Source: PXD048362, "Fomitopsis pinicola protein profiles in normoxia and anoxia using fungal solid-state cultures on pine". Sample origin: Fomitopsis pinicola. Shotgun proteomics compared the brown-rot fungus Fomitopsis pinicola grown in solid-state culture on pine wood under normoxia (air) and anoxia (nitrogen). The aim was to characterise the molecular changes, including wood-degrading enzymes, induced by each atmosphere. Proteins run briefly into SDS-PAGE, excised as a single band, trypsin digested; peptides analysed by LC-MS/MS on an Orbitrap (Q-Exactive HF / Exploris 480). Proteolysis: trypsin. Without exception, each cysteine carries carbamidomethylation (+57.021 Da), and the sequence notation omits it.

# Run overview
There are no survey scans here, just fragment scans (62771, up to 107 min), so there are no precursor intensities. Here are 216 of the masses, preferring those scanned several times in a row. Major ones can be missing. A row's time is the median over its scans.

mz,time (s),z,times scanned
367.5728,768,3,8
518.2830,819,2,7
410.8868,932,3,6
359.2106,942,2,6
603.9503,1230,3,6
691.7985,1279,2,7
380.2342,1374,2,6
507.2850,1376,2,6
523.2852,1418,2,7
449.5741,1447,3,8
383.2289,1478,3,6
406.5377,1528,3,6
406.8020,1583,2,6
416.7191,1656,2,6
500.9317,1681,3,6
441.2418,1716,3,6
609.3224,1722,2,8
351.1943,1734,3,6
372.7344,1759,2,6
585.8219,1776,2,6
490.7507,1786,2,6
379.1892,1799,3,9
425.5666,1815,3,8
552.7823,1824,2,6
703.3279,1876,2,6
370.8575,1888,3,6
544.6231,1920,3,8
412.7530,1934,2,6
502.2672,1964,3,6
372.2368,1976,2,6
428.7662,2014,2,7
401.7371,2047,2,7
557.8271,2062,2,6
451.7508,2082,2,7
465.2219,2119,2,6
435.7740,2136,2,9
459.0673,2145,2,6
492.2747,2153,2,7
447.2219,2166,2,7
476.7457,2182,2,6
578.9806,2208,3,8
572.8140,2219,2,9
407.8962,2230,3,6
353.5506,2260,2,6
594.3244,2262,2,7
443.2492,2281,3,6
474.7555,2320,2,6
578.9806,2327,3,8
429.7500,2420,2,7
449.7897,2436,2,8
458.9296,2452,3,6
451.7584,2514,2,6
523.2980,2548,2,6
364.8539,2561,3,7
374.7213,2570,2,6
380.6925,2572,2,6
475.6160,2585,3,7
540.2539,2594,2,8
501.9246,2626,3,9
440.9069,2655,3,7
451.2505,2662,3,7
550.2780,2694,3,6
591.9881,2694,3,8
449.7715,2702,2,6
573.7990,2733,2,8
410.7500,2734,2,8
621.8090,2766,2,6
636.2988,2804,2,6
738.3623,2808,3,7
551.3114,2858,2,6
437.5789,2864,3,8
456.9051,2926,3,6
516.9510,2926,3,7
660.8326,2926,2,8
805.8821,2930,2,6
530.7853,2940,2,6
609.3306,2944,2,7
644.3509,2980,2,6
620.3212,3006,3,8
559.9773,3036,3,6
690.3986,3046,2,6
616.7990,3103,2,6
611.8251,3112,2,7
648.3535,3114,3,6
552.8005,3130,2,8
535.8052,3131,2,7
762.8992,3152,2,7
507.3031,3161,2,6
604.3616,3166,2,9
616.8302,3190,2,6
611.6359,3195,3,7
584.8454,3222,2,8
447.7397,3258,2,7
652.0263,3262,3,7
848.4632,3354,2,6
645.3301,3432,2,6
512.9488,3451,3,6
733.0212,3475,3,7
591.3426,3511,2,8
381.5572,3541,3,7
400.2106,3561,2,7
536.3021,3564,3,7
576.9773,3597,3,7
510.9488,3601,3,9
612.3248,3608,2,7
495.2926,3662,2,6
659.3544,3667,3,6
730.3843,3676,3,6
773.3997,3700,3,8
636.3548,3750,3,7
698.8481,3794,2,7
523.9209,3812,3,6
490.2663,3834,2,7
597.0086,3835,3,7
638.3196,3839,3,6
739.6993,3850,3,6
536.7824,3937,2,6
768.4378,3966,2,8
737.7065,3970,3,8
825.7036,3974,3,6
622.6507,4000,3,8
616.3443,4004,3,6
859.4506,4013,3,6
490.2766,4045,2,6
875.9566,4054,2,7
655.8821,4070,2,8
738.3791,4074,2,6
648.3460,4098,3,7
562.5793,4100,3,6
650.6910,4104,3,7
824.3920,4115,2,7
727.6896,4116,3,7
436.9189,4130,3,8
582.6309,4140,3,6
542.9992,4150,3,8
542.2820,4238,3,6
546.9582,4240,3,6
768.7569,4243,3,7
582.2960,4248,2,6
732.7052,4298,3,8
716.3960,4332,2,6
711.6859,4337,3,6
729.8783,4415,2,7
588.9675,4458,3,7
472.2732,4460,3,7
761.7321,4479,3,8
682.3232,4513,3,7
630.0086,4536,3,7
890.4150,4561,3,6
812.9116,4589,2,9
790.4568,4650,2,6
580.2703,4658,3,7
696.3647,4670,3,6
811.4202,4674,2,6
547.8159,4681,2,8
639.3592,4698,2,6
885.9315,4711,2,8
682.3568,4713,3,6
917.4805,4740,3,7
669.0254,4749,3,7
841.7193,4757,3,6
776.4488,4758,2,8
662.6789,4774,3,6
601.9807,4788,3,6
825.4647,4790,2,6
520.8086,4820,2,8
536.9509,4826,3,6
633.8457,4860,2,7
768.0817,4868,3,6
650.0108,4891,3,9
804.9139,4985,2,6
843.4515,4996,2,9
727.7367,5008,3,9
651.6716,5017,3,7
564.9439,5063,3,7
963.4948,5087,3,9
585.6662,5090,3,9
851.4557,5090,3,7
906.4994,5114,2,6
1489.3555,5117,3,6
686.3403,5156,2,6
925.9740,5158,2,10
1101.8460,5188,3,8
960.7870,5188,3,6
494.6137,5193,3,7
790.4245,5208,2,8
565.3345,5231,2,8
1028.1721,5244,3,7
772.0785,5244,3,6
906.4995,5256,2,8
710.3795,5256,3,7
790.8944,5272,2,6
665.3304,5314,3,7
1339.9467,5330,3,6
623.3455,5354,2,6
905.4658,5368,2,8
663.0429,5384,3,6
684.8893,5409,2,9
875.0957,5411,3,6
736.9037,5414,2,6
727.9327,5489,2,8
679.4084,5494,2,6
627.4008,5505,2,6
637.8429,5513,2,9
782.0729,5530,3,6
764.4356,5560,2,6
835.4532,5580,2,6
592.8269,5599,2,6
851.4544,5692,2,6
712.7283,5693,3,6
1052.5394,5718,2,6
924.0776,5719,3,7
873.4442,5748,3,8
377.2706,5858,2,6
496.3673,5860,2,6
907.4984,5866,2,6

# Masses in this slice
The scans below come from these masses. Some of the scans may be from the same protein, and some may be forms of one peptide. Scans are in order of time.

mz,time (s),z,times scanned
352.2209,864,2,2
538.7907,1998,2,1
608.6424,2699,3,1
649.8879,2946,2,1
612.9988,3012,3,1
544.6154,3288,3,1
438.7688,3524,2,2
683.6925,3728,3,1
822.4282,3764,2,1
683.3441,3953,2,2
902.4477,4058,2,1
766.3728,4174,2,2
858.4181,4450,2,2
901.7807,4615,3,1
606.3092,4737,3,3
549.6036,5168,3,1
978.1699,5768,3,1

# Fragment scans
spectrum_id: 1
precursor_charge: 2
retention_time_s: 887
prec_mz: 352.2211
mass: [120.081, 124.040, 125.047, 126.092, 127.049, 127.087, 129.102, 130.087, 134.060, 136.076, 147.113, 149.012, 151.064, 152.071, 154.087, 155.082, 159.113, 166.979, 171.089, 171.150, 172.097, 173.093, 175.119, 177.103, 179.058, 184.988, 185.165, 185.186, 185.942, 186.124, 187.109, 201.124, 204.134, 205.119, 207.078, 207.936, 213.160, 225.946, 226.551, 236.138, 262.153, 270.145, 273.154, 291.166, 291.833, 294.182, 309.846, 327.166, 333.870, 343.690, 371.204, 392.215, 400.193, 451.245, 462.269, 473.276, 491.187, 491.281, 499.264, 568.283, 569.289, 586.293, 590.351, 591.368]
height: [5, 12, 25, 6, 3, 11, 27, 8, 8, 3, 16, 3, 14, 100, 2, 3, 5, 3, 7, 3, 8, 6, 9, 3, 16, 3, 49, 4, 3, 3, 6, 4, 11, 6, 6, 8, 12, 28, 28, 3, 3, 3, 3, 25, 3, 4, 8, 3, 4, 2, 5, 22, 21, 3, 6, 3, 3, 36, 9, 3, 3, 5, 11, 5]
Assignments: 147.113 [y(1)], 204.134 [y(2)], 291.166 [y(3)], 392.215 [y(4)], 491.281 [y(5)], 590.351 [y(6)], 213.160 [b(2)], 129.102 [y(1)-H2O], 130.087 [y(1)-NH3], 186.124 [y(2)-H2O], 187.109 [y(2)-NH3], 273.154 [y(3)-H2O], 473.276 [y(5)-H2O], 185.165 [a(2)]
Possible peptides:
#1 LVVTSGK [99%]
Protein: Serine-threonine kinase receptor-associated protein (FOMPIDRAFT_41601, S8EP15, Fomitopsis schrenkii)

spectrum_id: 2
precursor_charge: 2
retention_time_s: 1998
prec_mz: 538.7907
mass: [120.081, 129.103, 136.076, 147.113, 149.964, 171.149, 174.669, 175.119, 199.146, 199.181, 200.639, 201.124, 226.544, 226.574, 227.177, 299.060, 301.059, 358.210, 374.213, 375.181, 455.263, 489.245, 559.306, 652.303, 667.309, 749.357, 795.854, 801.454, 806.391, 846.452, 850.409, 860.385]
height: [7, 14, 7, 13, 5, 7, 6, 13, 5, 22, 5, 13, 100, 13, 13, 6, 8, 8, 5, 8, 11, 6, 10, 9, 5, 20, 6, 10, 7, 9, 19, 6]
Assignments: 175.119 [y(1)], 374.213 [y(3)], 489.245 [y(4)], 652.303 [y(5)], 749.357 [y(6)], 375.181 [y(6)^2], 850.409 [y(7)], 227.177 [b(2)], 199.181 [a(2)], 136.076 [imm(Y)]
Possible peptides:
#1 IITPYDAQR [99%]
Protein: DNA2/NAM7 helicase-like C-terminal domain-containing protein (FOMPIDRAFT_1087510, S8FDV9, Fomitopsis schrenkii)

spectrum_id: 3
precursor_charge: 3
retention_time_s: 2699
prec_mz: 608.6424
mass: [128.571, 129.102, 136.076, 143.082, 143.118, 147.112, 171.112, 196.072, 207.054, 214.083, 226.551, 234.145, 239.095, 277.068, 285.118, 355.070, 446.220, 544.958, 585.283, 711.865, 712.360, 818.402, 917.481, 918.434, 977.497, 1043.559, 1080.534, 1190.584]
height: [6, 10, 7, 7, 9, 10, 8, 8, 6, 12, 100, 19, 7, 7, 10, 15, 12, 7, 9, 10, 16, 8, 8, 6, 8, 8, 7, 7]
Assignments: 147.112 [y(1)], 234.145 [y(2)], 446.220 [y(4)], 818.402 [y(7)], 917.481 [y(8)], 1080.534 [y(9)], 711.865 [y(13)^2], 129.102 [y(1)-H2O], 214.083 [b(3)-H2O], 285.118 [b(4)-H2O], 136.076 [imm(Y)]
Possible peptides:
#1 GSSAVGLTAYVTRDPDSK [90%]
Protein: DNA replication licensing factor MCM4 (FOMPIDRAFT_141428, S8F3R6, Fomitopsis schrenkii)

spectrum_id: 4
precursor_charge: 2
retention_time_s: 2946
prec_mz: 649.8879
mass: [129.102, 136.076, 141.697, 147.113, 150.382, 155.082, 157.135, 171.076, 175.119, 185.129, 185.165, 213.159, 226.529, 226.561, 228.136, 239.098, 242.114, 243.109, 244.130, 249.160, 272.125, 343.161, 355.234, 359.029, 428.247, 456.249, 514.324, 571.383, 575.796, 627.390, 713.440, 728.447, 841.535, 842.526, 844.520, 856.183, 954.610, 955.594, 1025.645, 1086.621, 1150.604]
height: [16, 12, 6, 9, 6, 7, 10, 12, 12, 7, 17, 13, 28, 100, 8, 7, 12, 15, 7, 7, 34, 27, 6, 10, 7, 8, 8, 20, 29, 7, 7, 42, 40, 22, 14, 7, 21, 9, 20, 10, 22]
Assignments: 147.113 [y(1)], 571.383 [y(5)], 844.520 [y(8)], 1086.621 [y(10)], 213.159 [b(2)], 129.102 [y(1)-H2O], 185.165 [a(2)]
Possible peptides:
#1 LVNQSSVPTLIK [80%]
Protein: Cohesin-associated protein Pds5 (DAEQUDRAFT_812146, A0A165PLA0, Daedalea quercina), if the peptide is right
Probable second peptide in the scan: DGVALITLNRPK, charge 2, m/z 648.89; its peaks: 272.125 [b(3)], 343.161 [b(4)], 456.249 [b(5)], 728.447 [y(6)], 954.610 [y(8)], 1025.645 [y(9)]

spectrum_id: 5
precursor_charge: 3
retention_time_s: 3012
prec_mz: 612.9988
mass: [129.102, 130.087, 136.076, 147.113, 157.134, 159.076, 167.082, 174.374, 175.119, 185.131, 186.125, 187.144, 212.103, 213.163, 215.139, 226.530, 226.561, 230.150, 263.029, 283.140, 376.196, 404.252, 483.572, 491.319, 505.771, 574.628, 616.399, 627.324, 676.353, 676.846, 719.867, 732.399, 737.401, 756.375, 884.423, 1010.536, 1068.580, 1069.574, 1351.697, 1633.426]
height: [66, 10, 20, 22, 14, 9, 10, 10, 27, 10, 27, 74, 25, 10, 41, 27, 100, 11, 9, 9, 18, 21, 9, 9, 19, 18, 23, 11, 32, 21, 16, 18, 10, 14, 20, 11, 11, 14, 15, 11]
Assignments: 147.113 [y(1)], 1069.574 [y(10)], 1351.697 [y(13)], 676.353 [y(13)^2], 719.867 [y(14)^2], 215.139 [b(2)], 129.102 [y(1)-H2O], 130.087 [y(1)-NH3], 187.144 [a(2)], 283.140 [internal-PNA]
Possible peptides:
#1 TIALSPNASHLLTGGQEK [90%]
Protein: Serine-threonine kinase receptor-associated protein (FOMPIDRAFT_41601, S8EP15, Fomitopsis schrenkii)

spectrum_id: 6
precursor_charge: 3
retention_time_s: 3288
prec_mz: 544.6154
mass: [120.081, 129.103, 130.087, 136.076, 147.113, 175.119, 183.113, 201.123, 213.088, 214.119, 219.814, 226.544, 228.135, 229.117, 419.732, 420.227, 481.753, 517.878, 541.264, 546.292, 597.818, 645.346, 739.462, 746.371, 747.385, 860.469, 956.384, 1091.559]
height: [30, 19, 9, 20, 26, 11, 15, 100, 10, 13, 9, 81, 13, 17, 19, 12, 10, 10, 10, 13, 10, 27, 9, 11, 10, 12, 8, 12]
Assignments: 147.113 [y(1)], 420.227 [y(3)], 1091.559 [y(9)], 546.292 [y(9)^2], 645.346 [y(11)^2], 229.117 [b(2)], 541.264 [b(5)], 129.103 [y(1)-H2O], 130.087 [y(1)-NH3], 201.123 [a(2)], 228.135 [internal-LN]
Possible peptides:
#1 DLNPTDTDKLVCIK [90%]
Protein: DNA replication licensing factor MCM4 (FOMPIDRAFT_141428, S8F3R6, Fomitopsis schrenkii)

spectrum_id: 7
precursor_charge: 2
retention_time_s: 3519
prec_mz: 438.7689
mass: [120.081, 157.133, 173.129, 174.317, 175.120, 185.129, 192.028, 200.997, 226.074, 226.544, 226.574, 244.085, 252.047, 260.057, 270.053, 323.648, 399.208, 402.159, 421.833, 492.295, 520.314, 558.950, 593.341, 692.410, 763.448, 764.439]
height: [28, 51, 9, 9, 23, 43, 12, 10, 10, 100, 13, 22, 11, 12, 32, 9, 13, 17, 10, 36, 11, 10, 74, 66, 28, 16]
Assignments: 175.120 [y(1)], 492.295 [y(4)], 593.341 [y(5)], 692.410 [y(6)], 763.448 [y(7)], 185.129 [b(2)], 157.133 [a(2)], 120.081 [imm(F)]
Possible peptides:
#1 LAVTGIFR [95%]
Protein: DNA replication licensing factor MCM4 (FOMPIDRAFT_141428, S8F3R6, Fomitopsis schrenkii)

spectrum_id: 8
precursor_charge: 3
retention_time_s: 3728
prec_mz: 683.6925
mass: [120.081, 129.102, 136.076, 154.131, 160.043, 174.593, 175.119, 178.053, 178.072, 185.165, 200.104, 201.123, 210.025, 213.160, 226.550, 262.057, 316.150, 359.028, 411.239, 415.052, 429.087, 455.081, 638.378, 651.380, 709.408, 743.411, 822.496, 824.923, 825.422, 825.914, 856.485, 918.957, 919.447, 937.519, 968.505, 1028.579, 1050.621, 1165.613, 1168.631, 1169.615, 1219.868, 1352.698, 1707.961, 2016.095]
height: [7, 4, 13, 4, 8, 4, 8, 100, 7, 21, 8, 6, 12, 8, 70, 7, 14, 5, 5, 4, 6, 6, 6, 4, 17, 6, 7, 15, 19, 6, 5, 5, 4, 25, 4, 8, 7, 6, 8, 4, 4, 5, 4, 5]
Assignments: 175.119 [y(1)], 651.380 [y(5)], 1028.579 [y(8)], 824.923 [y(14)^2], 918.957 [y(16)^2], 213.160 [b(2)], 185.165 [a(2)], 136.076 [imm(Y)], 825.422 [y(14)^2 iso1]
Possible peptides:
#1 VLSTPAEGEHTLYVTYLR [85%]
Protein: DNA replication licensing factor MCM4 (FOMPIDRAFT_141428, S8F3R6, Fomitopsis schrenkii)

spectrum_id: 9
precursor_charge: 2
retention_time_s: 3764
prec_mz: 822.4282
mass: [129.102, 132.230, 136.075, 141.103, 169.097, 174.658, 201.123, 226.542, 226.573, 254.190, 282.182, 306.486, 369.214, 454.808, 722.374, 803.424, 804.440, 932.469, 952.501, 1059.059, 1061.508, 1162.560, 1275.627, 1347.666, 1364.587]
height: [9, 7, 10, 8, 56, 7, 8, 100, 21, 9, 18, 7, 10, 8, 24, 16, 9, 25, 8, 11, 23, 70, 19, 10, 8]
Assignments: 803.424 [y(7)], 932.469 [y(8)], 1061.508 [y(9)], 1162.560 [y(10)], 1275.627 [y(11)], 722.374 [y(13)^2], 201.123 [b(2)], 369.214 [b(4)], 282.182 [internal-PAI]
Possible peptides:
#1 ISPAITEEASEELVR [90%]
Protein: DNA replication licensing factor MCM4 (FOMPIDRAFT_141428, S8F3R6, Fomitopsis schrenkii)

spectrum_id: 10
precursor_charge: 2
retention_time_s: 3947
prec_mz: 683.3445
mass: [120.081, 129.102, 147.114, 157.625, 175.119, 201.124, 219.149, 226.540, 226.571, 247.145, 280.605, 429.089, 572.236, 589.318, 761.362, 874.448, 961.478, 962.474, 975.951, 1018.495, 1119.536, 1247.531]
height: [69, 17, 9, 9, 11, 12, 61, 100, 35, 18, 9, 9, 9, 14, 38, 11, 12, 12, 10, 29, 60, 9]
Assignments: 175.119 [y(1)], 589.318 [y(4)], 761.362 [y(6)], 874.448 [y(7)], 961.478 [y(8)], 1018.495 [y(9)], 1119.536 [y(10)], 247.145 [b(2)], 219.149 [a(2)], 201.124 [internal-VT], 120.081 [imm(F)], 962.474 [y(8) iso1]
Possible peptides:
#1 FVTGSIGDEWVR [99%]
Protein: Serine-threonine kinase receptor-associated protein (FOMPIDRAFT_41601, S8EP15, Fomitopsis schrenkii)

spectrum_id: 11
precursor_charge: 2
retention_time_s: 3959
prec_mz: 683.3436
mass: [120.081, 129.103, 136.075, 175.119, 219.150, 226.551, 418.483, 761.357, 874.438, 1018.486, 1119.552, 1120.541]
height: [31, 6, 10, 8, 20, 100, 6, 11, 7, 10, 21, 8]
The same precursor as scan 10 and at about the same time. Recurring here: scan 10's y(1), y(6), y(7), y(9) and y(10).
Assignments: 175.119 [y(1)], 761.357 [y(6)], 874.438 [y(7)], 1018.486 [y(9)], 1119.552 [y(10)], 219.150 [a(2)], 120.081 [imm(F)]
Possible peptides:
#1 FVTGSIGDEWVR [90%]
Protein: Serine-threonine kinase receptor-associated protein (FOMPIDRAFT_41601, S8EP15, Fomitopsis schrenkii)

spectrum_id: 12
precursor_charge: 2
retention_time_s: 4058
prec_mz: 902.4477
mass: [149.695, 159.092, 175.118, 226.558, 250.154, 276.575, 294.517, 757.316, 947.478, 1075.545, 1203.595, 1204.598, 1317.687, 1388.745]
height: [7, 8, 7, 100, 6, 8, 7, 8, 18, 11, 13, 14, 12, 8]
Assignments: 175.118 [y(1)], 947.478 [y(8)], 1075.545 [y(9)], 1203.595 [y(10)], 159.092 [imm(W)], 1204.598 [y(10) iso1]
Possible peptides:
#1 WTEALQQLEEQSSVR [90%]
Protein: DNA replication licensing factor MCM4 (FOMPIDRAFT_141428, S8F3R6, Fomitopsis schrenkii)

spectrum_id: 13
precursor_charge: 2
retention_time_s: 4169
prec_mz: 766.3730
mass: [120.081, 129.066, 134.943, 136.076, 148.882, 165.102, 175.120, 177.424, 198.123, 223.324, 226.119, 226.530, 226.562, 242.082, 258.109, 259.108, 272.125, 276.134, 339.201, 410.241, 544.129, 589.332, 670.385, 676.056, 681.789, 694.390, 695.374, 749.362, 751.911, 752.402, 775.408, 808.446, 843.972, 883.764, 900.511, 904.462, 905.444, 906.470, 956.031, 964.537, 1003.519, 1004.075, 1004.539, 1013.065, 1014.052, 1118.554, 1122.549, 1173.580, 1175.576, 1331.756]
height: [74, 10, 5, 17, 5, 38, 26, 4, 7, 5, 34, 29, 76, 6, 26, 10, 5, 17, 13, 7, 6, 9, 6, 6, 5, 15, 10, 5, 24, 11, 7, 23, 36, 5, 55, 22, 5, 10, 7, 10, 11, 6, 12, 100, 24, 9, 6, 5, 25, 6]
Assignments: 175.120 [y(1)], 589.332 [y(5)], 775.408 [y(6)], 904.462 [y(7)], 1003.519 [y(8)], 1118.554 [y(9)], 1175.576 [y(10)], 129.066 [b(2)], 258.109 [b(3)]
Possible peptides:
#1 AGEVGDVEWSVIDR [99%]
Protein: Ferrochelatase (FOMPIDRAFT_81168, S8DP44, Fomitopsis schrenkii)

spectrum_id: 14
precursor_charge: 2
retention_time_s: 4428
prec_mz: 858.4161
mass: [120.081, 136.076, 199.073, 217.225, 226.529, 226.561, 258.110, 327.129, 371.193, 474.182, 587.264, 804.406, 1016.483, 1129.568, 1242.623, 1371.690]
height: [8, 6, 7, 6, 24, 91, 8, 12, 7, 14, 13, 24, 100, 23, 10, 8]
Assignments: 804.406 [y(7)], 1016.483 [y(9)], 1129.568 [y(10)], 1371.690 [y(12)], 474.182 [b(4)], 587.264 [b(5)], 199.073 [b(2)-H2O], 327.129 [b(3)-H2O], 258.110 [internal-QE], 371.193 [internal-QEL]
Possible peptides:
#1 DTQELLPDAGQEMLR [90%]
Protein: YTH domain-containing protein (FOMPIDRAFT_1115044, S8ELC0, Fomitopsis schrenkii)

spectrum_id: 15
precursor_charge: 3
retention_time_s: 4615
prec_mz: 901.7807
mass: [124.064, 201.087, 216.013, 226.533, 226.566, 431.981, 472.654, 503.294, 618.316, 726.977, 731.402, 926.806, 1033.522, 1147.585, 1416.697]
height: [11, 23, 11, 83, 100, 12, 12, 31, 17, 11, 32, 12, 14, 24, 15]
Assignments: 503.294 [y(5)], 618.316 [y(6)], 731.402 [y(7)], 1147.585 [y(11)], 201.087 [b(2)]
Possible peptides:
#1 EALNTSARDPTTGEIDMGLLDTGIGR [45%]
#2 EAINTSARDPTTGEIDMGLLDTGIGR [15%]
Protein: DNA replication licensing factor MCM4 (FOMPIDRAFT_141428, S8F3R6, Fomitopsis schrenkii), if the peptide is right

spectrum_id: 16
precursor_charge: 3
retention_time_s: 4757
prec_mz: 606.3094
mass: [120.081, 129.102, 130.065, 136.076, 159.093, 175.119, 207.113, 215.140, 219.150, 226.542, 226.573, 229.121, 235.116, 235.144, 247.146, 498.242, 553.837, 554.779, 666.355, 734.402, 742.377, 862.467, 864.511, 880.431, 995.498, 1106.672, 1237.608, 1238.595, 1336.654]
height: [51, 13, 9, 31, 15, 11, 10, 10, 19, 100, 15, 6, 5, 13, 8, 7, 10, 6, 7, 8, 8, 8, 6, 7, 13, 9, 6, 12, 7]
Assignments: 175.119 [y(1)], 666.355 [y(5)], 995.498 [y(8)], 498.242 [y(8)^2], 554.779 [y(9)^2], 1237.608 [y(10)], 1336.654 [y(11)], 742.377 [y(12)^2], 207.113 [a(2)], 120.081 [imm(F)], 136.076 [imm(Y)]
Possible peptides:
#1 FSVFVELDDVKEAYR [99%]
Protein: DNA replication licensing factor MCM4 (FOMPIDRAFT_141428, S8F3R6, Fomitopsis schrenkii)

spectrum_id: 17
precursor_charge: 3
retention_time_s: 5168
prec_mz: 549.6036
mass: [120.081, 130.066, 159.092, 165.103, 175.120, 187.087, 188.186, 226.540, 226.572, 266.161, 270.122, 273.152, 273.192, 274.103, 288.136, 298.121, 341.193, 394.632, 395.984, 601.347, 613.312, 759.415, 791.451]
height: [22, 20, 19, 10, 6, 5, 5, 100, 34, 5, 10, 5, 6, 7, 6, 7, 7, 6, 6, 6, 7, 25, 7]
Assignments: 341.193 [y(3)], 601.347 [y(5)], 759.415 [y(7)], 266.161 [y(2)-H2O], 298.121 [b(2)-H2O], 288.136 [a(2)], 274.103 [internal-TGD], 120.081 [imm(F)], 159.092 [imm(W)]
Possible peptides:
#1 EWTGDWIGTFIGHK [60%]
Protein: Serine-threonine kinase receptor-associated protein (FOMPIDRAFT_41601, S8EP15, Fomitopsis schrenkii), if the peptide is right

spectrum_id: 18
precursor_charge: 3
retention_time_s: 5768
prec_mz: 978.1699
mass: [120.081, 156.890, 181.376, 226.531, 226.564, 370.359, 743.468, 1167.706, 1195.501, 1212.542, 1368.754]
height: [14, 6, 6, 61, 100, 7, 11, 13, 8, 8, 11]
Assignments: 743.468 [y(7)], 1167.706 [y(11)], 1368.754 [y(13)], 120.081 [imm(F)]
Possible peptides:
#1 AQSQSGSQSGSLEGFINSPIDVPTLIATK [60%]
Protein: YTH domain-containing protein (FOMPIDRAFT_1115044, S8ELC0, Fomitopsis schrenkii), if the peptide is right

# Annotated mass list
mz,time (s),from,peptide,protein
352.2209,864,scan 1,LVVTSGK,Serine-threonine kinase receptor-associated protein (S8EP15)
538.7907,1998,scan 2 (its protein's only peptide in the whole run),IITPYDAQR,DNA2/NAM7 helicase-like C-terminal domain-containing protein (S8FDV9) (rests on one peptide)
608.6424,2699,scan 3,GSSAVGLTAYVTRDPDSK,DNA replication licensing factor MCM4 (S8F3R6)
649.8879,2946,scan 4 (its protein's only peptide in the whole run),LVNQSSVPTLIK (uncertain),"Cohesin-associated protein Pds5 (A0A165PLA0), if the peptide is right (rests on one peptide)"
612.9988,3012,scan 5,TIALSPNASHLLTGGQEK,Serine-threonine kinase receptor-associated protein (S8EP15)
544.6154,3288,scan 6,DLNPTDTDKLVCIK,DNA replication licensing factor MCM4 (S8F3R6)
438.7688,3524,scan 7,LAVTGIFR,DNA replication licensing factor MCM4 (S8F3R6)
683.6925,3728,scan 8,VLSTPAEGEHTLYVTYLR,DNA replication licensing factor MCM4 (S8F3R6)
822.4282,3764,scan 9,ISPAITEEASEELVR,DNA replication licensing factor MCM4 (S8F3R6)
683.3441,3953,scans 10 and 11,FVTGSIGDEWVR,Serine-threonine kinase receptor-associated protein (S8EP15)
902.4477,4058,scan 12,WTEALQQLEEQSSVR,DNA replication licensing factor MCM4 (S8F3R6)
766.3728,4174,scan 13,AGEVGDVEWSVIDR,Ferrochelatase (S8DP44)
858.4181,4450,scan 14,DTQELLPDAGQEMLR,YTH domain-containing protein (S8ELC0)
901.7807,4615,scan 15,EALNTSARDPTTGEIDMGLLDTGIGR (only a guess),"DNA replication licensing factor MCM4 (S8F3R6), if the peptide is right"
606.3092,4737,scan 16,FSVFVELDDVKEAYR,DNA replication licensing factor MCM4 (S8F3R6)
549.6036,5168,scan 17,EWTGDWIGTFIGHK (uncertain),"Serine-threonine kinase receptor-associated protein (S8EP15), if the peptide is right"
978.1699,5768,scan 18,AQSQSGSQSGSLEGFINSPIDVPTLIATK (uncertain),"YTH domain-containing protein (S8ELC0), if the peptide is right"

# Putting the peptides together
- Scans 1, 5, 10 and 11: 3 peptides of Serine-threonine kinase receptor-associated protein (FOMPIDRAFT_41601, S8EP15, Fomitopsis schrenkii). These scans cover residues 108-125, 207-213 and 249-260 of its 322 residues. Scan 17 may belong here too.
- Scans 3, 6, 7, 8, 9, 12 and 16: 7 peptides of DNA replication licensing factor MCM4 (FOMPIDRAFT_141428, S8F3R6, Fomitopsis schrenkii). These scans cover residues 172-189, 284-297, 401-408, 586-603, 748-762, 803-817 and 875-889 of its 925 residues. Scan 15 may belong here too.